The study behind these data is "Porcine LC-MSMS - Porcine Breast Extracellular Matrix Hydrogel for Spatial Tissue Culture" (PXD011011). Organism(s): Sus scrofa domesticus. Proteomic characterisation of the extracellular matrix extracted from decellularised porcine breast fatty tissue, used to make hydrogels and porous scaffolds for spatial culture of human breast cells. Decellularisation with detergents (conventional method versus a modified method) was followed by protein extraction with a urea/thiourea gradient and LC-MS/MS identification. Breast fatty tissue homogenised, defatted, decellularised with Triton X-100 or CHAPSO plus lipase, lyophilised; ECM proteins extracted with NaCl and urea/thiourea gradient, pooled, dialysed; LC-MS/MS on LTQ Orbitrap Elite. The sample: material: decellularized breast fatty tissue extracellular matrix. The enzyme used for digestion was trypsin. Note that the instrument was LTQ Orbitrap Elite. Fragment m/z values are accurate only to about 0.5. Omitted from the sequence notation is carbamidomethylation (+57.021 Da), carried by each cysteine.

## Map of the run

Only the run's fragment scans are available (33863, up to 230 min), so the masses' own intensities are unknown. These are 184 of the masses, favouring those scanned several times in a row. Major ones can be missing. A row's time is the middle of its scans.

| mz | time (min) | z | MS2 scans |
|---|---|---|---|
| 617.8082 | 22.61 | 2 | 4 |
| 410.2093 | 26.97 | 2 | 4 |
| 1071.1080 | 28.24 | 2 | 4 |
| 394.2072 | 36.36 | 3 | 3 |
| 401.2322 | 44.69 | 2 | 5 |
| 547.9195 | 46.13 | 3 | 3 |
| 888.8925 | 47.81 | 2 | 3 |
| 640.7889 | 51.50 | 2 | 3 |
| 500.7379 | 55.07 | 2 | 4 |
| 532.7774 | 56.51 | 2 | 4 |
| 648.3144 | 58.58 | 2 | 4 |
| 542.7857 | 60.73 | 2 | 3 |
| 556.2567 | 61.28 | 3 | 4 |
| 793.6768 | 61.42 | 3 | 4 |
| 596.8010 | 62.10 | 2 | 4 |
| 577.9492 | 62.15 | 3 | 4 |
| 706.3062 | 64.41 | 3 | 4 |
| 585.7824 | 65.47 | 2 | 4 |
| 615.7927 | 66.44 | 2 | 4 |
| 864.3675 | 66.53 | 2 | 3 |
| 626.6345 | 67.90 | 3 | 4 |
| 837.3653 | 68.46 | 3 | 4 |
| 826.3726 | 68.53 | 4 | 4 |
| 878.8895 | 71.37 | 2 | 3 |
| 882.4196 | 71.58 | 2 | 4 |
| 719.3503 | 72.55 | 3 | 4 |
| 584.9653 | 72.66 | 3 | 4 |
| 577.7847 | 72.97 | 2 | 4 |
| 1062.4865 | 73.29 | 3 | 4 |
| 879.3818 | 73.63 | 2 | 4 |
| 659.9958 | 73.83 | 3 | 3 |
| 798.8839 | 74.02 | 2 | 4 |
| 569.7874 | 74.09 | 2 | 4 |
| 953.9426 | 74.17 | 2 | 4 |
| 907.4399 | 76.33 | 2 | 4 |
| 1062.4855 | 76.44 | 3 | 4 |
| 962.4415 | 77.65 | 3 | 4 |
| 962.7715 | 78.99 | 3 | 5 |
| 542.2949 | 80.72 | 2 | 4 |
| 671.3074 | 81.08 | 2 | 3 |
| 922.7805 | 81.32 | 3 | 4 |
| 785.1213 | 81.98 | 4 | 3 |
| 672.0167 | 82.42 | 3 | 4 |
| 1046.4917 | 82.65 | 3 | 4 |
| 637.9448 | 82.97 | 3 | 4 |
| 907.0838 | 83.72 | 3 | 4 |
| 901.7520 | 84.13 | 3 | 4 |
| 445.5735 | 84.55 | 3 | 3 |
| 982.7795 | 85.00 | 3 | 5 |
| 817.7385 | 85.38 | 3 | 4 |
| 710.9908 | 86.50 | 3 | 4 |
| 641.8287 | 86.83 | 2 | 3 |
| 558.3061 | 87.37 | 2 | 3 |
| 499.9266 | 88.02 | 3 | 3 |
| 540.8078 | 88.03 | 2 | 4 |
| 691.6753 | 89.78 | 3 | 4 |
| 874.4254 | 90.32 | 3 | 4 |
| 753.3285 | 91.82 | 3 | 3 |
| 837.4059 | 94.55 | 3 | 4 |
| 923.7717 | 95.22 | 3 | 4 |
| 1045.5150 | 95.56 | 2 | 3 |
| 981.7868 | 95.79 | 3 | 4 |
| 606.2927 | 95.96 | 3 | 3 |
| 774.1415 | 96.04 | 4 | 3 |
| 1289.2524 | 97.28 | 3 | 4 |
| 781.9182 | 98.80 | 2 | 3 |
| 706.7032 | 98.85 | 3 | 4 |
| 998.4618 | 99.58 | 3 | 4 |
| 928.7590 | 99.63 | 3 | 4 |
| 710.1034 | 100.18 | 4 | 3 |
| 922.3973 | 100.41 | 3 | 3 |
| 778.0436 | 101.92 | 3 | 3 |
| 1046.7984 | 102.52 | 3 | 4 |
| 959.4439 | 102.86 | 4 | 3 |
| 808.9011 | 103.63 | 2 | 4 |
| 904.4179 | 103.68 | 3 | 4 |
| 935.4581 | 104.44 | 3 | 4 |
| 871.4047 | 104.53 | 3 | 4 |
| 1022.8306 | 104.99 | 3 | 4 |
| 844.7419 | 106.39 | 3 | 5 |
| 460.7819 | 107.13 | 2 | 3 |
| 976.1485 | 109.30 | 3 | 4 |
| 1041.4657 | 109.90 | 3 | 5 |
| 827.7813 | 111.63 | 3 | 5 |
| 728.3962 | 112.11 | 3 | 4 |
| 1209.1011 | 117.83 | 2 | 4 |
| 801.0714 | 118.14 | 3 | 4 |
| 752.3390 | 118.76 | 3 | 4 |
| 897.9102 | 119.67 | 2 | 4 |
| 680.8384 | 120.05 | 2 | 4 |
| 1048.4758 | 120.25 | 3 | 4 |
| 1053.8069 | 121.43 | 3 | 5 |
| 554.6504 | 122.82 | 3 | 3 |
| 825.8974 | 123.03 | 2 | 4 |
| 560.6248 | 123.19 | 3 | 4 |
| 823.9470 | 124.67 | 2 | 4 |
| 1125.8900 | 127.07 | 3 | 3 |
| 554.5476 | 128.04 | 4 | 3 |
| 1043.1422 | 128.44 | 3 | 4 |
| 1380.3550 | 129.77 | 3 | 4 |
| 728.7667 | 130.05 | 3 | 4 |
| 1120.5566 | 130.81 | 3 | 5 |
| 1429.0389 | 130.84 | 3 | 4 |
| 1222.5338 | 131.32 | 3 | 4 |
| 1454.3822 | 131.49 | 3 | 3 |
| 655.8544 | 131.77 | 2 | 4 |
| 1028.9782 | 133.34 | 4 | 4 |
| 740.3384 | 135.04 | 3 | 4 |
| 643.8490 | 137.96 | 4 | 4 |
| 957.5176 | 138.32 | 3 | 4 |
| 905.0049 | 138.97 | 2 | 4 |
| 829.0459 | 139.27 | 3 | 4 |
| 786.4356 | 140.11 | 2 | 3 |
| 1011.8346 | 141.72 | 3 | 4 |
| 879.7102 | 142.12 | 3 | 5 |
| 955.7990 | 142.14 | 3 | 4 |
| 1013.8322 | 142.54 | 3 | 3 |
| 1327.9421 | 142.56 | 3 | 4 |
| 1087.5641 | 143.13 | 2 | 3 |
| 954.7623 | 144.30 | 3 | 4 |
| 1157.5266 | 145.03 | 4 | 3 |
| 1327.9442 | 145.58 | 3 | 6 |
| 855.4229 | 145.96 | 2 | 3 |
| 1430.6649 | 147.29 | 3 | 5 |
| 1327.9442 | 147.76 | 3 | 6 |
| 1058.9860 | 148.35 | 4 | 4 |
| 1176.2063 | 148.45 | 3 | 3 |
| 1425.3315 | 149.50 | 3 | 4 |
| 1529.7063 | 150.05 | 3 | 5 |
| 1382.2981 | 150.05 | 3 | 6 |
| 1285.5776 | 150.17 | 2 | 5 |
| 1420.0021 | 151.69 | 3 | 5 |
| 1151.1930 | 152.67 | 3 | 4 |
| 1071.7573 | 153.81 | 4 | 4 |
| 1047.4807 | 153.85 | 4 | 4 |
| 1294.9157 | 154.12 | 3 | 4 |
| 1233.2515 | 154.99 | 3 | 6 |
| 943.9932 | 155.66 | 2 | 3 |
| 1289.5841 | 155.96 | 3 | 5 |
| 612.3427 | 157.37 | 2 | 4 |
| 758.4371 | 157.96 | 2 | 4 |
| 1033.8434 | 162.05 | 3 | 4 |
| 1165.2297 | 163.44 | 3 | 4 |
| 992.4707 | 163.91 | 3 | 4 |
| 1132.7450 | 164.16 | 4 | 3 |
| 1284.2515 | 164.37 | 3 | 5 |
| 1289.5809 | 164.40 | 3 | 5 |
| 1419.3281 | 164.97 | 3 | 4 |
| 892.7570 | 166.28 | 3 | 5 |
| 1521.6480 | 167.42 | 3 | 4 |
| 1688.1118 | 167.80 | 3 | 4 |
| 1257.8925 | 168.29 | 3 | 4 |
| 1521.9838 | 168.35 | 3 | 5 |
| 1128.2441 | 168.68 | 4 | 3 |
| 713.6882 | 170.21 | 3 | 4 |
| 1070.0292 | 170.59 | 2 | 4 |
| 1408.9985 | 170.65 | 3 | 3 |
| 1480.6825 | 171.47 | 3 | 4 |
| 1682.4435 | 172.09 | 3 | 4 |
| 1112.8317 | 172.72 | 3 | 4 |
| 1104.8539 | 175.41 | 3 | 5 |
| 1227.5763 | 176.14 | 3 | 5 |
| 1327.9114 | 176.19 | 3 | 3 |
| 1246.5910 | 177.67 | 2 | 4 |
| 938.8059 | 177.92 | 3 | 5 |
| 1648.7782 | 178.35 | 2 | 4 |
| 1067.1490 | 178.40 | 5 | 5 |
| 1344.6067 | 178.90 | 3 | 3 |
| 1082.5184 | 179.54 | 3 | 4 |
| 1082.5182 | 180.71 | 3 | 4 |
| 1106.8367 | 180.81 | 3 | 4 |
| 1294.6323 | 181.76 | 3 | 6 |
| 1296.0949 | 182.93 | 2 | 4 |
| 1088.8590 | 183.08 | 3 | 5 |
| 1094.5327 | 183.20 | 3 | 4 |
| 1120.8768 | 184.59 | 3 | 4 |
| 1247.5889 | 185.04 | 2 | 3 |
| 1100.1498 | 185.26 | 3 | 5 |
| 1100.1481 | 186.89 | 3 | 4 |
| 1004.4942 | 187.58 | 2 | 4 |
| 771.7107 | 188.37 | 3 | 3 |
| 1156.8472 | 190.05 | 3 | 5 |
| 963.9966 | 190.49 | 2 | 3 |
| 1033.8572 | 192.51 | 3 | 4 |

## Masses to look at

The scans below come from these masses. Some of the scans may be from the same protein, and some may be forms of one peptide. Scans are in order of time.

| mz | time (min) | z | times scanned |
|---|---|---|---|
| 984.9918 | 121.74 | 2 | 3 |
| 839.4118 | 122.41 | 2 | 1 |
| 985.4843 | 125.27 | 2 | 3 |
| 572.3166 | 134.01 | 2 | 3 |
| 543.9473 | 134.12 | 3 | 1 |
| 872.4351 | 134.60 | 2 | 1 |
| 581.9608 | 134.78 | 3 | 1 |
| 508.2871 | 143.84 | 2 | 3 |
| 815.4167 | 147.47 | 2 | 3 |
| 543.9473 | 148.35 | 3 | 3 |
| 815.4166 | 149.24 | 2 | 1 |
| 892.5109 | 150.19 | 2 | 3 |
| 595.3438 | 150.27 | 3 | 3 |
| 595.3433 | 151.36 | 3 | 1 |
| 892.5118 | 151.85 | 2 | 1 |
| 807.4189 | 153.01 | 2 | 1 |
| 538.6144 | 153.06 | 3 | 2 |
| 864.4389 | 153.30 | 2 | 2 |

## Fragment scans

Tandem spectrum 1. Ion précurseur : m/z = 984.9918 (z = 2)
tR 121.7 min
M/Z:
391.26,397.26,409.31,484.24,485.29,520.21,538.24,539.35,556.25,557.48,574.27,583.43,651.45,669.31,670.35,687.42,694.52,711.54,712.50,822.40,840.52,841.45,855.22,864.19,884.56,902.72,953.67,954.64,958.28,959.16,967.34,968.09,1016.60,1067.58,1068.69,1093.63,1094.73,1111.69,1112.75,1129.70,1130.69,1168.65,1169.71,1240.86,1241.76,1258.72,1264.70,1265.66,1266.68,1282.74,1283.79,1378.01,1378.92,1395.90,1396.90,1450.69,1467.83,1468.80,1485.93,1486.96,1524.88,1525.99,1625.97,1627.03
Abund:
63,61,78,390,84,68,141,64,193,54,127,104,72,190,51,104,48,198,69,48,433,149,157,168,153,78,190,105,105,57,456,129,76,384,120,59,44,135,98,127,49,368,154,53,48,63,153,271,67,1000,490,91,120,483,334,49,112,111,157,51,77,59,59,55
Leading candidate: ELTTEINTNIEQVSSYK
ID confidence: 0.99
Lower-ranked matches: none close
Interpreted peaks:
mz,ion
397.26,y3
484.24,y4
583.43,y5
711.54,y6
840.52,y7
953.67,y8
1067.58,y9
1168.65,y10
1282.74,y11
1395.90,y12
1524.88,y13
1625.97,y14
864.19,y15^2
574.27,b5
687.42,b6
902.72,b8
1016.60,b9
1129.70,b10
1258.72,b11
1485.93,b13
694.52,y6-NH3
822.40,y7-H2O
1264.70,y11-H2O
1265.66,y11-NH3
1378.92,y12-NH3
855.22,y15-H2O^2
556.25,b5-H2O
669.31,b6-H2O
884.56,b8-H2O
1111.69,b10-H2O
1240.86,b11-H2O
1467.83,b13-H2O
485.29,y4 13C
670.35,b6-H2O 13C
712.50,y6 13C
841.45,y7 13C
954.64,y8 13C
1068.69,y9 13C
1130.69,b10 13C
1169.71,y10 13C
1266.68,y11-NH3 13C
1283.79,y11 13C
1396.90,y12 13C
1486.96,b13 13C
1525.99,y13 13C
1627.03,y14 13C

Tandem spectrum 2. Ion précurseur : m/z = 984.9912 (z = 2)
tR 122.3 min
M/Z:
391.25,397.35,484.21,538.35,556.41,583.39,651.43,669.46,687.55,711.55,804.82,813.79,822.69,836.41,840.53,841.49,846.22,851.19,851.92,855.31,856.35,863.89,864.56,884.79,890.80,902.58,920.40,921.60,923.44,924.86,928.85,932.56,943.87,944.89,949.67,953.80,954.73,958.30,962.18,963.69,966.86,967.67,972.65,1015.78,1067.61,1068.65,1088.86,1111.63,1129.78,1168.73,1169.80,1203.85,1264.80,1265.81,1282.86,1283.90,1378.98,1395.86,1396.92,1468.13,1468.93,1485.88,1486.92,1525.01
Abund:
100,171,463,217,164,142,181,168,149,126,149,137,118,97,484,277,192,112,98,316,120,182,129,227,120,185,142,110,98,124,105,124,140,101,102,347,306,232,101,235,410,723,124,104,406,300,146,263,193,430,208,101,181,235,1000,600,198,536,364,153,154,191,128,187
The same precursor as scan 1. Recurring here: that scan's y6, y7, y8, y9, y10, y11, y12 and y13.
Leading candidate: ELTTEINTNIEQVSSYK
ID confidence: 0.99
Lower-ranked matches: none close
Interpreted peaks:
mz,ion
397.35,y3
484.21,y4
583.39,y5
711.55,y6
840.53,y7
953.80,y8
1067.61,y9
1168.73,y10
1282.86,y11
1395.86,y12
1525.01,y13
813.79,y14^2
687.55,b6
902.58,b8
1129.78,b10
1485.88,b13
1264.80,y11-H2O
1265.81,y11-NH3
556.41,b5-H2O
669.46,b6-H2O
1111.63,b10-H2O
1468.93,b13-NH3
841.49,y7 13C
1068.65,y9 13C
1169.80,y10 13C
1283.90,y11 13C
1396.92,y12 13C
1486.92,b13 13C

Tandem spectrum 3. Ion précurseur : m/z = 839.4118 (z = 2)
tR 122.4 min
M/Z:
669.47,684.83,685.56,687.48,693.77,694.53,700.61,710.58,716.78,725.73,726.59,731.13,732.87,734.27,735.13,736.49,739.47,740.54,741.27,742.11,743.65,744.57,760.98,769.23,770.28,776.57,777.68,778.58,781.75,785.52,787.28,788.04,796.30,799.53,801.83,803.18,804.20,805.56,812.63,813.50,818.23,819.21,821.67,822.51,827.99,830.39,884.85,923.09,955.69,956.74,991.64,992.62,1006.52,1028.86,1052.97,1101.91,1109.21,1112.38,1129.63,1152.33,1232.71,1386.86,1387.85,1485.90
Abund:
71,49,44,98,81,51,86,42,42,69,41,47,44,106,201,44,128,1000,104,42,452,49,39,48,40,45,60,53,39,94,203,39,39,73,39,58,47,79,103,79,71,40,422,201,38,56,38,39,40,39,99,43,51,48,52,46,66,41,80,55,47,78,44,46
Compared with scan 2, the neutral mass is about 291.16 Da lighter. The peaks in common include that scan's b6, b10 and b13. Moved by the same mass: that scan's y9 to 776.57 (y7 here), y11 to 991.64 (y9 here).
Leading candidate: ELTTEINTNIEQVSS
ID confidence: 0.75
Lower-ranked matches: something else, 0.25
Interpreted peaks:
mz,ion
776.57,y7
991.64,y9
687.48,b6
1129.63,b10
1386.86,b12
1485.90,b13
669.47,b6-H2O
992.62,y9 13C
1387.85,b12 13C

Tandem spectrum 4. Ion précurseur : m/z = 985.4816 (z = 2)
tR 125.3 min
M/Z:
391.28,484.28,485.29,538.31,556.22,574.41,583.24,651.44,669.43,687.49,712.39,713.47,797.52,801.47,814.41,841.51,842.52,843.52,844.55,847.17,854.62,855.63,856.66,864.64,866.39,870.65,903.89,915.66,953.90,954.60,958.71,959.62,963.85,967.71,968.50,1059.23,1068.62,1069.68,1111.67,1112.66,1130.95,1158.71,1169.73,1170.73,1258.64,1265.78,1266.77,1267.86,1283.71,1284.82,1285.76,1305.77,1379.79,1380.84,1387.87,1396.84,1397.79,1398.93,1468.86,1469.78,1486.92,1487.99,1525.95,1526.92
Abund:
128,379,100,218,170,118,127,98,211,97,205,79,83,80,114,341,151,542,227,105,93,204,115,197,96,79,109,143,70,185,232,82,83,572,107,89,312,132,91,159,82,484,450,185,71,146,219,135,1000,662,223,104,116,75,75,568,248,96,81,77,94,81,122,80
Compared with scan 1, the neutral mass is about 0.98 Da heavier. The peaks in common include scan 1's b5, b6, b11, y4 and y15^2.
Leading candidate: ELTTEINTNIEQ[+0.9840]VSSYK
ID confidence: 0.99
Lower-ranked matches: none close
Interpreted peaks:
mz,ion
484.28,y4
712.39,y6
841.51,y7
954.60,y8
1068.62,y9
1169.73,y10
1283.71,y11
1396.84,y12
1525.95,y13
864.64,y15^2
574.41,b5
687.49,b6
801.47,b7
1258.64,b11
1387.87,b12
1486.92,b13
1379.79,y12-NH3
669.43,b6-H2O
1111.67,b10-H2O
1112.66,b10-NH3
1468.86,b13-H2O
485.29,y4 13C
713.47,y6 13C
842.52,y7 13C
1069.68,y9 13C
1170.73,y10 13C
1284.82,y11 13C
1380.84,y12-NH3 13C
1397.79,y12 13C
1487.99,b13 13C
1526.92,y13 13C

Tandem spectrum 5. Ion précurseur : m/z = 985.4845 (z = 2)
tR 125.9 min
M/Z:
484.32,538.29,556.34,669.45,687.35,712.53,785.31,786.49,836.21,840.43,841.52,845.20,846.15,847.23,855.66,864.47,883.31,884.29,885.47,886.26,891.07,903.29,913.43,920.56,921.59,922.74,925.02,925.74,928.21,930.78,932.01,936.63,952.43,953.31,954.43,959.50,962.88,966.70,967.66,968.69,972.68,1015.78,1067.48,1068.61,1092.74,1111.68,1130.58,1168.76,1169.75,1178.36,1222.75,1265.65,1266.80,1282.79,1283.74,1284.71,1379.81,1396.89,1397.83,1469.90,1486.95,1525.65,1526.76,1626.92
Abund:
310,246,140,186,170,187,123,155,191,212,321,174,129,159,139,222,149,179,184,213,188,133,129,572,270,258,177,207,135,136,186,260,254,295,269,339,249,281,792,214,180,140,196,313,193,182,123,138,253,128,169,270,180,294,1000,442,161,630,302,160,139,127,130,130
Leading candidate: ELTTEINTNIEQ[+0.9840]VSSYK
ID confidence: 0.40
Lower-ranked matches: ELTTEIN[+0.9840]TNIEQVSSYK, 0.40; ELTTEINTN[+0.9840]IEQVSSYK, 0.15
The fragments leave the site open.
Interpreted peaks for the leading candidate:
mz,ion
484.32,y4
712.53,y6
841.52,y7
1068.61,y9
1169.75,y10
1283.74,y11
1396.89,y12
1626.92,y14
687.35,b6
1486.95,b13
1379.81,y12-NH3
556.34,b5-H2O
669.45,b6-H2O
885.47,b8-NH3
1111.68,b10-H2O
1469.90,b13-NH3
1284.71,y11 13C
1397.83,y12 13C

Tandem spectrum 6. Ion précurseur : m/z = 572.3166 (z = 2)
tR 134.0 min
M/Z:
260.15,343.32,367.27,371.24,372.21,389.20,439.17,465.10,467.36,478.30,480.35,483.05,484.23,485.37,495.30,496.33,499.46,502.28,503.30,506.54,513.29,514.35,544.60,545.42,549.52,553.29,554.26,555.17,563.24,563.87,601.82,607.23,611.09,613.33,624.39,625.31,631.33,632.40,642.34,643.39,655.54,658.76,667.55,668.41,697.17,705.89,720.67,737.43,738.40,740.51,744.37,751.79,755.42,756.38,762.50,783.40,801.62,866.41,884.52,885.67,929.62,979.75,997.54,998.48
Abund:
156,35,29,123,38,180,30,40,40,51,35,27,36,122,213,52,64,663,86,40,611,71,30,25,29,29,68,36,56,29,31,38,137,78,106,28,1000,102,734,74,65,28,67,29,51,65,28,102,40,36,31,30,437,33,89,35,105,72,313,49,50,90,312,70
Leading candidate: TIQGLEIELQ
ID confidence: 0.50
Lower-ranked matches: TLQGLEIELQ, 0.50
The I/L forms fit the peaks equally well.
Interpreted peaks for the leading candidate:
mz,ion
260.15,y2
389.20,y3
502.28,y4
631.33,y5
744.37,y6
801.62,y7
343.32,b3
513.29,b5
642.34,b6
755.42,b7
884.52,b8
997.54,b9
371.24,y3-H2O
484.23,y4-H2O
613.33,y5-H2O
783.40,y7-H2O
495.30,b5-H2O
624.39,b6-H2O
737.43,b7-H2O
866.41,b8-H2O
485.37,a5 or y4-NH3
503.30,y4 13C
514.35,b5 13C
632.40,y5 13C
643.39,b6 13C
756.38,b7 13C
885.67,b8 13C
998.48,b9 13C

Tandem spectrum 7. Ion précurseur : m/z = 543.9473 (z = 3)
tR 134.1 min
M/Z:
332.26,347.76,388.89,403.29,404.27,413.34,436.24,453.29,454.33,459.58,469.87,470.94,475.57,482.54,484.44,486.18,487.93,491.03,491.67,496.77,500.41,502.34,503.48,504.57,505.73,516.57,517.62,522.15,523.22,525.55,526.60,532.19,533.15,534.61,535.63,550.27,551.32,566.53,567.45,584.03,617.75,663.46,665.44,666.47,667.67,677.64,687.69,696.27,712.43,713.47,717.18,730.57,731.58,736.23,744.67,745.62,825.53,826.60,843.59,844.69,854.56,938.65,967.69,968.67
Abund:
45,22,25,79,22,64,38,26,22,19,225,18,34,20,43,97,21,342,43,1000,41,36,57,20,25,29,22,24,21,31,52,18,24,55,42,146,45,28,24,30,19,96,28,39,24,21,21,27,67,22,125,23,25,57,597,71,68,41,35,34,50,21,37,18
Leading candidate: AAPGVDLTELLNNM[+15.9949]R
ID confidence: 0.99
Lower-ranked matches: none close
Interpreted peaks:
mz,ion
436.24,y3
550.27,y4
663.46,y5
744.67,y13^2
854.56,b9
967.69,b10
551.32,y4 13C
968.67,b10 13C

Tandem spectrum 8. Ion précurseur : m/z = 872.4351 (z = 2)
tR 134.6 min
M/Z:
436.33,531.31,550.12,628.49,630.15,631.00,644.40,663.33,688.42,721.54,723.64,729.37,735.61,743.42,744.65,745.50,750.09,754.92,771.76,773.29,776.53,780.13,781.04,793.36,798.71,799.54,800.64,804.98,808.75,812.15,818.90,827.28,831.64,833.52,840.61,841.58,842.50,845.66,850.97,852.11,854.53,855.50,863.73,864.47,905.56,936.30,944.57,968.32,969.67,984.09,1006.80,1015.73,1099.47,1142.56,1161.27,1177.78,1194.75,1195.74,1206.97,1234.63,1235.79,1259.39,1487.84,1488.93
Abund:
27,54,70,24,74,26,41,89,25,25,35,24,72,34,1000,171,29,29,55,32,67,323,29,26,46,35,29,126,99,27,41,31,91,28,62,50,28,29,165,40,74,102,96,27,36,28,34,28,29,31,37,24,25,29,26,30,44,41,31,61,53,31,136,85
Compared with scan 7, this peptide measures about 114.04 Da heavier. Recurring here: that scan's y3, y5 and y13^2.
Leading candidate: NAAPGVDLTELLNNM[+15.9949]R
ID confidence: 0.99
Lower-ranked matches: none close
Interpreted peaks:
mz,ion
436.33,y3
663.33,y5
776.53,y6
905.56,y7
1234.63,y10
1487.84,y13
744.65,y13^2
780.13,y14^2
1194.75,b12
721.54,b8-NH3
1177.78,b12-NH3
863.73,parent-H2O^2
1195.74,b12 13C
1235.79,y10 13C
1488.93,y13 13C

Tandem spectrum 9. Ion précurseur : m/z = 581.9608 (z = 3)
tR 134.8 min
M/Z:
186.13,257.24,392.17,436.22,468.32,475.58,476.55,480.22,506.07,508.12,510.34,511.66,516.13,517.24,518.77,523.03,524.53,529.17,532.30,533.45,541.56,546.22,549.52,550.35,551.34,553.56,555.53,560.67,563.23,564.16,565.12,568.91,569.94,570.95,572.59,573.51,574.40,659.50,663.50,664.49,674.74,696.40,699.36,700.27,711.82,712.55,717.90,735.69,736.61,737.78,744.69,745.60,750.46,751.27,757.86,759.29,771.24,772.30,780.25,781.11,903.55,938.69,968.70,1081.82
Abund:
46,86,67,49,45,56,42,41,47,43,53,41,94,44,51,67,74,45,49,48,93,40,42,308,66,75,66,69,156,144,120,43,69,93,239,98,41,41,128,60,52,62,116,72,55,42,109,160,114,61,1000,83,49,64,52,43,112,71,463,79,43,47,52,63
The same neutral mass as scan 8, at another charge and at about the same time. Shared peaks include scan 8's y3, y5, y13^2 and y14^2.
Leading candidate: NAAPGVDLTELLNNM[+15.9949]R
ID confidence: 0.99
Lower-ranked matches: none close
Interpreted peaks:
mz,ion
436.22,y3
550.35,y4
663.50,y5
744.69,y13^2
780.25,y14^2
186.13,b2
257.24,b3
510.34,b6
968.70,b10
1081.82,b11
541.56,b11^2
735.69,y13-H2O^2
771.24,y14-H2O^2
551.34,y4 13C
664.49,y5 13C

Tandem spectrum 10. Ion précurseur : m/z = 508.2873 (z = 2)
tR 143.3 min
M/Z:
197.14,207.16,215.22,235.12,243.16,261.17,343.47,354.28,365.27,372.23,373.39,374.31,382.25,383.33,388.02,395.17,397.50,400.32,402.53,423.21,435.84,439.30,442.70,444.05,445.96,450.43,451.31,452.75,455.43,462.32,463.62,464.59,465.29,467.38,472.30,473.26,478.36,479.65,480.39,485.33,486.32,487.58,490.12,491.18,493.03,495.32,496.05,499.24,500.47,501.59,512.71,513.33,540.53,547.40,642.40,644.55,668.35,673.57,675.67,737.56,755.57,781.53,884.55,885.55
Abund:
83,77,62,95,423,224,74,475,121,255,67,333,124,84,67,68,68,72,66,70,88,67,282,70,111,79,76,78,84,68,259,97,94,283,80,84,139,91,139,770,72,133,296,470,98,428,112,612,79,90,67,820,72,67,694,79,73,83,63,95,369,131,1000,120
Leading candidate: TIQGLEIEL
ID confidence: 0.50
Lower-ranked matches: TLQGLEIEL, 0.50
The I/L forms fit the peaks equally well.
Interpreted peaks for the leading candidate:
mz,ion
261.17,y2
374.31,y3
673.57,y6
215.22,b2
400.32,b4
513.33,b5
642.40,b6
755.57,b7
884.55,b8
197.14,b2-H2O
382.25,b4-H2O
495.32,b5-H2O
737.56,b7-H2O
499.24,parent-H2O^2
885.55,b8 13C

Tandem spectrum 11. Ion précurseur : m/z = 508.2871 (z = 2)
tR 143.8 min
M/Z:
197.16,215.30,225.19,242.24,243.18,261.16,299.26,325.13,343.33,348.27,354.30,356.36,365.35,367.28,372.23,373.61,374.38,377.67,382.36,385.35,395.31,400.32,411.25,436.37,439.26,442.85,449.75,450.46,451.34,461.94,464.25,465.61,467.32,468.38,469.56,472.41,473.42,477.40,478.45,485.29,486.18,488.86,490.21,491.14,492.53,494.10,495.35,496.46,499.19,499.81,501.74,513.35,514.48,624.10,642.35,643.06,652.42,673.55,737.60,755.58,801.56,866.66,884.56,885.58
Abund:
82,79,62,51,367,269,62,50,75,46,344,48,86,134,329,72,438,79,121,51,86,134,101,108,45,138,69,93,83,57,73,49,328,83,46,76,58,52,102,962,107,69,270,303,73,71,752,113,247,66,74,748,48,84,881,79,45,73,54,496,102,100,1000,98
Leading candidate: TIQGLEIEL
ID confidence: 0.50
Lower-ranked matches: TLQGLEIEL, 0.50
The I/L forms fit the peaks equally well.
Interpreted peaks for the leading candidate:
mz,ion
261.16,y2
374.38,y3
673.55,y6
801.56,y7
215.30,b2
343.33,b3
400.32,b4
513.35,b5
642.35,b6
755.58,b7
884.56,b8
356.36,y3-H2O
197.16,b2-H2O
325.13,b3-H2O
382.36,b4-H2O
495.35,b5-H2O
737.60,b7-H2O
866.66,b8-H2O
499.19,parent-H2O^2
496.46,b5-H2O 13C
514.48,b5 13C
885.58,b8 13C

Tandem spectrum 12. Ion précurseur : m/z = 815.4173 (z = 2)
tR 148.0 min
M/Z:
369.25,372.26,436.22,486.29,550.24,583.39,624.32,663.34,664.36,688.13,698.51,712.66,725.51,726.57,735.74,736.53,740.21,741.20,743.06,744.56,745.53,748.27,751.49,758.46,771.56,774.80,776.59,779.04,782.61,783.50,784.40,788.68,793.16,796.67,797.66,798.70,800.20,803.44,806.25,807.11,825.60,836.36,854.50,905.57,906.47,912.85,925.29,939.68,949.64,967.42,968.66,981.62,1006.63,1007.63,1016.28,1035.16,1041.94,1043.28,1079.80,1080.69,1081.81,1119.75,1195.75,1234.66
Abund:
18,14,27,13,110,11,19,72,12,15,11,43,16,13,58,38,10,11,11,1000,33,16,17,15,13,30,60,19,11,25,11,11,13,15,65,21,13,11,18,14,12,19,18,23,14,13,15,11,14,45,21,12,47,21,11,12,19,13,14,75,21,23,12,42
Same neutral mass as scan 7, in a different charge state, but 14 min later. Recurring here: that scan's b10, y3, y4, y5 and y13^2.
Leading candidate: AAPGVDLTELLNNM[+15.9949]R
ID confidence: 0.99
Lower-ranked matches: none close
Interpreted peaks:
mz,ion
436.22,y3
550.24,y4
663.34,y5
776.59,y6
905.57,y7
1006.63,y8
1119.75,y9
1234.66,y10
744.56,y13^2
967.42,b10
1080.69,b11
664.36,y5 13C
906.47,y7 13C
1007.63,y8 13C
1081.81,b11 13C

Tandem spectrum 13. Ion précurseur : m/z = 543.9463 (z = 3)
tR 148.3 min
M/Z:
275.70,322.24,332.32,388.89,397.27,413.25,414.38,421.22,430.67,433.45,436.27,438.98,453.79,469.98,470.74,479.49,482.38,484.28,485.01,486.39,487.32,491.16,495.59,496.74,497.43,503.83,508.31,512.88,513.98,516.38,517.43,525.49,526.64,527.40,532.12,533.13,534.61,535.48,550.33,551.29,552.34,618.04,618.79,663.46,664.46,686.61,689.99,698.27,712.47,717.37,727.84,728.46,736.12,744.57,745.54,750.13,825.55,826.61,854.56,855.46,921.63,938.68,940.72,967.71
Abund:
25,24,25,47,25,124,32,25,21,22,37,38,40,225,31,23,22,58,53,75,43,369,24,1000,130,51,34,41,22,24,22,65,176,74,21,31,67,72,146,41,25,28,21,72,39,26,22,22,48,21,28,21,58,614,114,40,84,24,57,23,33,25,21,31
Same neutral mass as scan 12, at another charge and at about the same time. Recurring here: that scan's b10, y3, y4, y5 and y13^2.
Leading candidate: AAPGVDLTELLNNM[+15.9949]R
ID confidence: 0.99
Lower-ranked matches: none close
Interpreted peaks:
mz,ion
322.24,y2
436.27,y3
550.33,y4
663.46,y5
744.57,y13^2
854.56,b9
967.71,b10
551.29,y4 13C
664.46,y5 13C
855.46,b9 13C

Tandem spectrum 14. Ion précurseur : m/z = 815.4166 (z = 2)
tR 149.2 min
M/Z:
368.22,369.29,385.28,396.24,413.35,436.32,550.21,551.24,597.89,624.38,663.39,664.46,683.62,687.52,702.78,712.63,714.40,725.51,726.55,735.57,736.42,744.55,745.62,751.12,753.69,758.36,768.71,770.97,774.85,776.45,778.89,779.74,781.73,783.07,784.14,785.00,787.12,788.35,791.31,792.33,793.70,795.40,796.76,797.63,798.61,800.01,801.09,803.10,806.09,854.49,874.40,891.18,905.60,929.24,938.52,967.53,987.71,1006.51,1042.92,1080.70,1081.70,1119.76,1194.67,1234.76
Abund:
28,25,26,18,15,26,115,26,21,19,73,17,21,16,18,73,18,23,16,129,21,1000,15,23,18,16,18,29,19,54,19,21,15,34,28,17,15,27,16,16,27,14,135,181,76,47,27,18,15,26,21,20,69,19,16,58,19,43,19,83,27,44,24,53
The same precursor as scan 12. The peaks in common include that scan's y4, y5, y6, y7, y8, y9, y10 and y13^2.
Leading candidate: AAPGVDLTELLNNM[+15.9949]R
ID confidence: 0.99
Lower-ranked matches: none close
Interpreted peaks:
mz,ion
436.32,y3
550.21,y4
663.39,y5
776.45,y6
905.60,y7
1006.51,y8
1119.76,y9
1234.76,y10
744.55,y13^2
725.51,b8
854.49,b9
967.53,b10
1080.70,b11
1194.67,b12
735.57,y13-H2O^2
368.22,a5
551.24,y4 13C
664.46,y5 13C
1081.70,b11 13C

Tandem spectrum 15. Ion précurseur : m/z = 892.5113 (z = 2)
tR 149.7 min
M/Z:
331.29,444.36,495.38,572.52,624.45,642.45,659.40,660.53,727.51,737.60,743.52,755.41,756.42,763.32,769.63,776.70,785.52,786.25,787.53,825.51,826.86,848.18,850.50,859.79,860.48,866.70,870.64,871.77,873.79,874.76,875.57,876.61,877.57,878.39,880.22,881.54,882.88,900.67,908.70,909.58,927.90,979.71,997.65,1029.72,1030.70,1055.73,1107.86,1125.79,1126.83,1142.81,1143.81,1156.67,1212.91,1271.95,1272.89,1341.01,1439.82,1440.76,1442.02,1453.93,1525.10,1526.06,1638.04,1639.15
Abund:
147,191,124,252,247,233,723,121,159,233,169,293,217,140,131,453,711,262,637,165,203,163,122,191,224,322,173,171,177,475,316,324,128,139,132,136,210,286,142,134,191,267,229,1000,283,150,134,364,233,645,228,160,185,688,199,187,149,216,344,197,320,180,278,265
Leading candidate: TIQGLEIELQSQLALK
ID confidence: 0.99
Lower-ranked matches: none close
Interpreted peaks:
mz,ion
331.29,y3
444.36,y4
572.52,y5
659.40,y6
787.53,y7
900.67,y8
1029.72,y9
1142.81,y10
1271.95,y11
1442.02,y13
785.52,y14^2
642.45,b6
755.41,b7
997.65,b9
1125.79,b10
1212.91,b11
1341.01,b12
1453.93,b13
1525.10,b14
1638.04,b15
769.63,y7-H2O
776.70,y14-H2O^2
495.38,b5-H2O
624.45,b6-H2O
737.60,b7-H2O
866.70,b8-H2O
979.71,b9-H2O
1107.86,b10-H2O
727.51,a7
660.53,y6 13C
1030.70,y9 13C
1126.83,b10 13C
1143.81,y10 13C
1272.89,y11 13C
1526.06,b14 13C
1639.15,b15 13C

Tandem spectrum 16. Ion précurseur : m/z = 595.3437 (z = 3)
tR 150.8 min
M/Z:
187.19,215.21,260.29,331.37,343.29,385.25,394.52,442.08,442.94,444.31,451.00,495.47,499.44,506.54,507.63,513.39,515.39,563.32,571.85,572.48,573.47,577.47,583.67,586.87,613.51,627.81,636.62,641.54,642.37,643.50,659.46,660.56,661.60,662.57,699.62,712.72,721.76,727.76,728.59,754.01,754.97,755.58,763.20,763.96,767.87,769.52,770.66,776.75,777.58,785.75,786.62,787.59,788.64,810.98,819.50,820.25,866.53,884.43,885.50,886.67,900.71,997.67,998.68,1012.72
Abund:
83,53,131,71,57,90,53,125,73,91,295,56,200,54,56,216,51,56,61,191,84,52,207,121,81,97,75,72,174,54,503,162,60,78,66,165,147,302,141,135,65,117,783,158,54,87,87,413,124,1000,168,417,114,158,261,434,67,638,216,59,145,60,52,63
The same neutral mass as scan 15, at another charge. Shared peaks include that scan's b9, y3, y4, y5, y6, y7, y8 and y14^2.
Leading candidate: TIQGLEIELQSQLALK
ID confidence: 0.99
Lower-ranked matches: none close
Interpreted peaks:
mz,ion
260.29,y2
331.37,y3
444.31,y4
572.48,y5
659.46,y6
787.59,y7
394.52,y7^2
900.71,y8
451.00,y8^2
515.39,y9^2
571.85,y10^2
636.62,y11^2
721.76,y13^2
785.75,y14^2
215.21,b2
343.29,b3
513.39,b5
642.37,b6
755.58,b7
884.43,b8
997.67,b9
499.44,b9^2
727.76,b13^2
763.20,b14^2
819.50,b15^2
641.54,y6-H2O
769.52,y7-H2O
506.54,y9-H2O^2
712.72,y13-H2O^2
776.75,y14-H2O^2
866.53,b8-H2O
754.01,b14-H2O^2
187.19,a2
573.47,y5 13C
643.50,b6 13C
660.56,y6 13C
788.64,y7 13C
885.50,b8 13C

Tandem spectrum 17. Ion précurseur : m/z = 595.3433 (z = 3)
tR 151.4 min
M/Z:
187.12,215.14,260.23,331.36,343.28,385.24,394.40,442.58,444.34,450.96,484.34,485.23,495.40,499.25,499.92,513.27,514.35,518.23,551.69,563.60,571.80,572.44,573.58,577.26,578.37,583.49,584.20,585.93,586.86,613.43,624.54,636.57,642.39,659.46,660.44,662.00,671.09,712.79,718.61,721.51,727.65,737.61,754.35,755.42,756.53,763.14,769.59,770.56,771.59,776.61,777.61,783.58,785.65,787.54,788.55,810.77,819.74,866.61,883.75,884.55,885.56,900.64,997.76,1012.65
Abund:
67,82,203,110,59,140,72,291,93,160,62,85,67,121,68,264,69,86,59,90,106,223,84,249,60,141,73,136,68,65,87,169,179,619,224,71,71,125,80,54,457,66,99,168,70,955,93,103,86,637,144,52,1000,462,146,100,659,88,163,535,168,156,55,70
The same neutral mass as scan 15, at another charge, but 2 min later. Recurring here: scan 15's b7, y3, y4, y5, y6, y7, y8 and y14^2.
Leading candidate: TIQGLEIELQSQLALK
ID confidence: 0.99
Lower-ranked matches: none close
Interpreted peaks:
mz,ion
260.23,y2
331.36,y3
444.34,y4
572.44,y5
659.46,y6
787.54,y7
394.40,y7^2
900.64,y8
450.96,y8^2
571.80,y10^2
636.57,y11^2
721.51,y13^2
785.65,y14^2
215.14,b2
343.28,b3
513.27,b5
642.39,b6
755.42,b7
884.55,b8
499.25,b9^2
563.60,b10^2
671.09,b12^2
727.65,b13^2
763.14,b14^2
819.74,b15^2
769.59,y7-H2O
1012.65,y9-NH3
776.61,y14-H2O^2
495.40,b5-H2O
662.00,b12-H2O^2
718.61,b13-H2O^2
187.12,a2
514.35,b5 13C
573.58,y5 13C
660.44,y6 13C
756.53,b7 13C
788.55,y7 13C
885.56,b8 13C

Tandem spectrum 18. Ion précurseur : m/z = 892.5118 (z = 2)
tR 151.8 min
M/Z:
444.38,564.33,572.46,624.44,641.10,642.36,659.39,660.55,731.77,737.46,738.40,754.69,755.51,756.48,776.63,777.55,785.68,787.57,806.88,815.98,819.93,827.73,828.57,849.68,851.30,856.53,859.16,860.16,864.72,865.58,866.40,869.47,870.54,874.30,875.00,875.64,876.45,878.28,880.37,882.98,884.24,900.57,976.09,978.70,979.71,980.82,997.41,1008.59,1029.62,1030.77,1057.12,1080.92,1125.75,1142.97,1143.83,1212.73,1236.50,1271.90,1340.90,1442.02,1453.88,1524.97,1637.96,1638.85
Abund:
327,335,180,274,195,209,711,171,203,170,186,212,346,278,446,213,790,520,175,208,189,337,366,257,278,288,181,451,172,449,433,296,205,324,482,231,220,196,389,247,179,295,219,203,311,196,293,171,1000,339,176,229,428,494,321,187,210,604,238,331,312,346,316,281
The same neutral mass as scan 16, in a different charge state. Shared peaks include that scan's b6, b7, y4, y5, y6, y7, y8 and y14^2.
Leading candidate: TIQGLEIELQSQLALK
ID confidence: 0.99
Lower-ranked matches: none close
Interpreted peaks:
mz,ion
444.38,y4
572.46,y5
659.39,y6
787.57,y7
900.57,y8
1029.62,y9
1271.90,y11
1442.02,y13
785.68,y14^2
642.36,b6
755.51,b7
1125.75,b10
1212.73,b11
1340.90,b12
1453.88,b13
1524.97,b14
1637.96,b15
624.44,b6-H2O
737.46,b7-H2O
738.40,b7-NH3
856.53,a8
660.55,y6 13C
1030.77,y9 13C
1638.85,b15 13C

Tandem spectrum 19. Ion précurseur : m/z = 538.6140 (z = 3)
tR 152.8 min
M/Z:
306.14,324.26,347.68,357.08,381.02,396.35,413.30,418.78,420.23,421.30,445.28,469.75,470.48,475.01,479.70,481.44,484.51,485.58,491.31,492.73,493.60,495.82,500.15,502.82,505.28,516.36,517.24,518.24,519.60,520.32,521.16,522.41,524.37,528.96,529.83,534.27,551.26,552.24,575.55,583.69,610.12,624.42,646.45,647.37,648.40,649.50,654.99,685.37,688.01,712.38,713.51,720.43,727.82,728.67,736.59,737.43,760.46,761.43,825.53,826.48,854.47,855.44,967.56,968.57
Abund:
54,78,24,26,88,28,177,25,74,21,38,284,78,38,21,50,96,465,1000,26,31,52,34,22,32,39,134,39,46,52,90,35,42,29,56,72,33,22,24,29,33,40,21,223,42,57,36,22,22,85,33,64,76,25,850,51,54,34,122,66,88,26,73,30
Against scan 13, this peptide measures about 16.00 Da lighter. Shared peaks include scan 13's b9 and b10. Shifted by that mass, divided by the ion's charge: scan 13's y2 to 306.14, y3 to 420.23, y4 to 534.27, y5 to 647.37, y13^2 to 736.59.
Leading candidate: AAPGVDLTELLNNMR
ID confidence: 0.99
Lower-ranked matches: none close
Interpreted peaks:
mz,ion
306.14,y2
420.23,y3
534.27,y4
647.37,y5
760.46,y6
381.02,y6^2
445.28,y7^2
495.82,y8^2
688.01,y12^2
736.59,y13^2
396.35,b5
624.42,b7
854.47,b9
967.56,b10
484.51,b10^2
517.24,y4-NH3
421.30,y3 13C
518.24,y4-NH3 13C
648.40,y5 13C
761.43,y6 13C
855.44,b9 13C
968.57,b10 13C

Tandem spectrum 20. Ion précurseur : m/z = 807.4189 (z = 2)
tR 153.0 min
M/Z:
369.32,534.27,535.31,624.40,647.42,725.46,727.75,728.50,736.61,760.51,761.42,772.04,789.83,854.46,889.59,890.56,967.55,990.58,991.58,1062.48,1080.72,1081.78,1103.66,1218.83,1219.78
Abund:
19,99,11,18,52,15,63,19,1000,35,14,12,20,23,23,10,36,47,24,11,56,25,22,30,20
The same neutral mass as scan 19, in a different charge state and at about the same time. The peaks in common include scan 19's b7, b9, b10, y4, y5, y6 and y13^2.
Leading candidate: AAPGVDLTELLNNMR
ID confidence: 0.99
Lower-ranked matches: none close
Interpreted peaks:
mz,ion
534.27,y4
647.42,y5
760.51,y6
889.59,y7
990.58,y8
1103.66,y9
1218.83,y10
736.61,y13^2
624.40,b7
725.46,b8
854.46,b9
967.55,b10
1080.72,b11
535.31,y4 13C
761.42,y6 13C
890.56,y7 13C
991.58,y8 13C
1081.78,b11 13C
1219.78,y10 13C

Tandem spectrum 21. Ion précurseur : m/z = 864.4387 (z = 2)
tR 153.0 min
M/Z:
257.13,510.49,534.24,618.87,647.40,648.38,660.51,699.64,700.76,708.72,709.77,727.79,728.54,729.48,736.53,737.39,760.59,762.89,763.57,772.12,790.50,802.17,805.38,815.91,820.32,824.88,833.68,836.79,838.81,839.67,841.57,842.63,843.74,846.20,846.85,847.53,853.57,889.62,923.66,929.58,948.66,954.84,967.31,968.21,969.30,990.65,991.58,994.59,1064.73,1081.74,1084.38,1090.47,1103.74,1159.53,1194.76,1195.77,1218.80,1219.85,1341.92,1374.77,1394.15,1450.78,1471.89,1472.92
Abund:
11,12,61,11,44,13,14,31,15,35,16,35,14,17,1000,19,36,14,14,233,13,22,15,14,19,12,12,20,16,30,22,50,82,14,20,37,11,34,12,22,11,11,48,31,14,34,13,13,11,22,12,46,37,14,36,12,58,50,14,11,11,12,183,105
Compared with scan 8, the neutral mass is about 15.99 Da lighter. Recurring here: that scan's b12. Shifted by that mass: that scan's y5 to 647.40, y6 to 760.59, y7 to 889.62, y10 to 1218.80, y13 to 1471.89.
Leading candidate: NAAPGVDLTELLNNMR
ID confidence: 0.99
Lower-ranked matches: none close
Interpreted peaks:
mz,ion
534.24,y4
647.40,y5
760.59,y6
889.62,y7
990.65,y8
1103.74,y9
1218.80,y10
1471.89,y13
736.53,y13^2
772.12,y14^2
839.67,b9
1081.74,b11
1194.76,b12
648.38,y5 13C
991.58,y8 13C
1195.77,b12 13C
1219.85,y10 13C
1472.92,y13 13C

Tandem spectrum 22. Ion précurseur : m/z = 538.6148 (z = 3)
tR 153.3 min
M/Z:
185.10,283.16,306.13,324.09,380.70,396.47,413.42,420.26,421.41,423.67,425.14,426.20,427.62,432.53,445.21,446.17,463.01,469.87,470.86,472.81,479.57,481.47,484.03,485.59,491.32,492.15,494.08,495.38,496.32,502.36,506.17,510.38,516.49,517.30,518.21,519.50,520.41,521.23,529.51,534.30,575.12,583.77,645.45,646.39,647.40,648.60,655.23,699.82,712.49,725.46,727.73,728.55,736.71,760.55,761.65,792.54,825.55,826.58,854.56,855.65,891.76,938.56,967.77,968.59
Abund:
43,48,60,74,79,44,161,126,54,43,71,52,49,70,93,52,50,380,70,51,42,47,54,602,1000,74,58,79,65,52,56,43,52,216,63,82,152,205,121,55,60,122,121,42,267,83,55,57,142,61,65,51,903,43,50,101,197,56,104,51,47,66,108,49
Same neutral mass as scan 20, in a different charge state and at about the same time. Recurring here: that scan's b8, b9, b10, y4, y5, y6 and y13^2.
Leading candidate: AAPGVDLTELLNNMR
ID confidence: 0.99
Lower-ranked matches: none close
Interpreted peaks:
mz,ion
306.13,y2
420.26,y3
534.30,y4
647.40,y5
760.55,y6
445.21,y7^2
736.71,y13^2
396.47,b5
725.46,b8
854.56,b9
967.77,b10
517.30,y4-NH3
518.21,y4-NH3 13C
855.65,b9 13C
968.59,b10 13C

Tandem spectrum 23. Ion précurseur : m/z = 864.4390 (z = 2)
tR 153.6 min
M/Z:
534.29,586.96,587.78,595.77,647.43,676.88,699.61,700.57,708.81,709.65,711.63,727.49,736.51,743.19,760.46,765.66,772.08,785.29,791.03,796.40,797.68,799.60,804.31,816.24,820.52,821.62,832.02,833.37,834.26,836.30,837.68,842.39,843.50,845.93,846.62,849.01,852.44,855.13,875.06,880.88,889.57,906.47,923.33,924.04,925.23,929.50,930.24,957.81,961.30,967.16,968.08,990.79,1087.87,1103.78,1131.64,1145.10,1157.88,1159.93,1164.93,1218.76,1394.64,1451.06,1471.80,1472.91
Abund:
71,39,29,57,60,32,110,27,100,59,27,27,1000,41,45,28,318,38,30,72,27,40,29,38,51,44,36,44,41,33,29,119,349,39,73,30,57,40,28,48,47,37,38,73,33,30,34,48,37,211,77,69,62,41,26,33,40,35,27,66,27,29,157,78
Same precursor as scan 21. Recurring here: that scan's y5, y6, y7, y9, y10, y13, y13^2 and y14^2.
Leading candidate: NAAPGVDLTELLNNMR
ID confidence: 0.99
Lower-ranked matches: none close
Interpreted peaks:
mz,ion
534.29,y4
647.43,y5
760.46,y6
889.57,y7
1103.78,y9
1218.76,y10
1471.80,y13
736.51,y13^2
772.08,y14^2
1472.91,y13 13C

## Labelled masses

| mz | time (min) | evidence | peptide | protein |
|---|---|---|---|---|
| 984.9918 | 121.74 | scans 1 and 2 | ELTTEINTNIEQVSSYK | KRT10 (or a close relative) |
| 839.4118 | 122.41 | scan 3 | ELTTEINTNIEQVSS (uncertain) | KRT10 (or a close relative), if the peptide is right |
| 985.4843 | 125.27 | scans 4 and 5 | ELTTEINTNIEQ[+0.9840]VSSYK | KRT10 (or a close relative) |
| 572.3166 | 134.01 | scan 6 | TIQGLEIELQ (I or L uncertain) | KRT10 (or a close relative) |
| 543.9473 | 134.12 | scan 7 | AAPGVDLTELLNNM[+15.9949]R | KRT10 (or a close relative) |
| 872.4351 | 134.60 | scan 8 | NAAPGVDLTELLNNM[+15.9949]R | KRT10 (or a close relative) |
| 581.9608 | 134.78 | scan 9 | NAAPGVDLTELLNNM[+15.9949]R | KRT10 (or a close relative) |
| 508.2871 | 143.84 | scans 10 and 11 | TIQGLEIEL (I or L uncertain) | KRT10 (or a close relative) |
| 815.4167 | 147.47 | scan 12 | AAPGVDLTELLNNM[+15.9949]R | KRT10 (or a close relative) |
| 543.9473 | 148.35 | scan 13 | AAPGVDLTELLNNM[+15.9949]R | KRT10 (or a close relative) |
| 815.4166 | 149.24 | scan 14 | AAPGVDLTELLNNM[+15.9949]R | KRT10 (or a close relative) |
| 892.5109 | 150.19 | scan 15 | TIQGLEIELQSQLALK | KRT10 (or a close relative) |
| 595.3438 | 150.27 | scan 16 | TIQGLEIELQSQLALK | KRT10 (or a close relative) |
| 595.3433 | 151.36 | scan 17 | TIQGLEIELQSQLALK | KRT10 (or a close relative) |
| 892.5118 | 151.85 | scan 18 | TIQGLEIELQSQLALK | KRT10 (or a close relative) |
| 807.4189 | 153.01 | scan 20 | AAPGVDLTELLNNMR | KRT10 (or a close relative) |
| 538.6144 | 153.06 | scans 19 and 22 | AAPGVDLTELLNNMR | KRT10 (or a close relative) |
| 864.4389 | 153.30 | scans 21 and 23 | NAAPGVDLTELLNNMR | KRT10 (or a close relative) |

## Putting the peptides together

- Scans 1, 2, 4, 5, 6, 7, 8, 9, 10, 11, 12, 13, 14, 15, 16, 17, 18, 19, 20, 21, 22 and 23: 6 peptides of Keratin, type I cytoskeletal 10 (KRT10, I3LDS3). These scans cover residues 319-334, 358-374 and 383-398 of its 613 residues. Scan 3 may belong here too.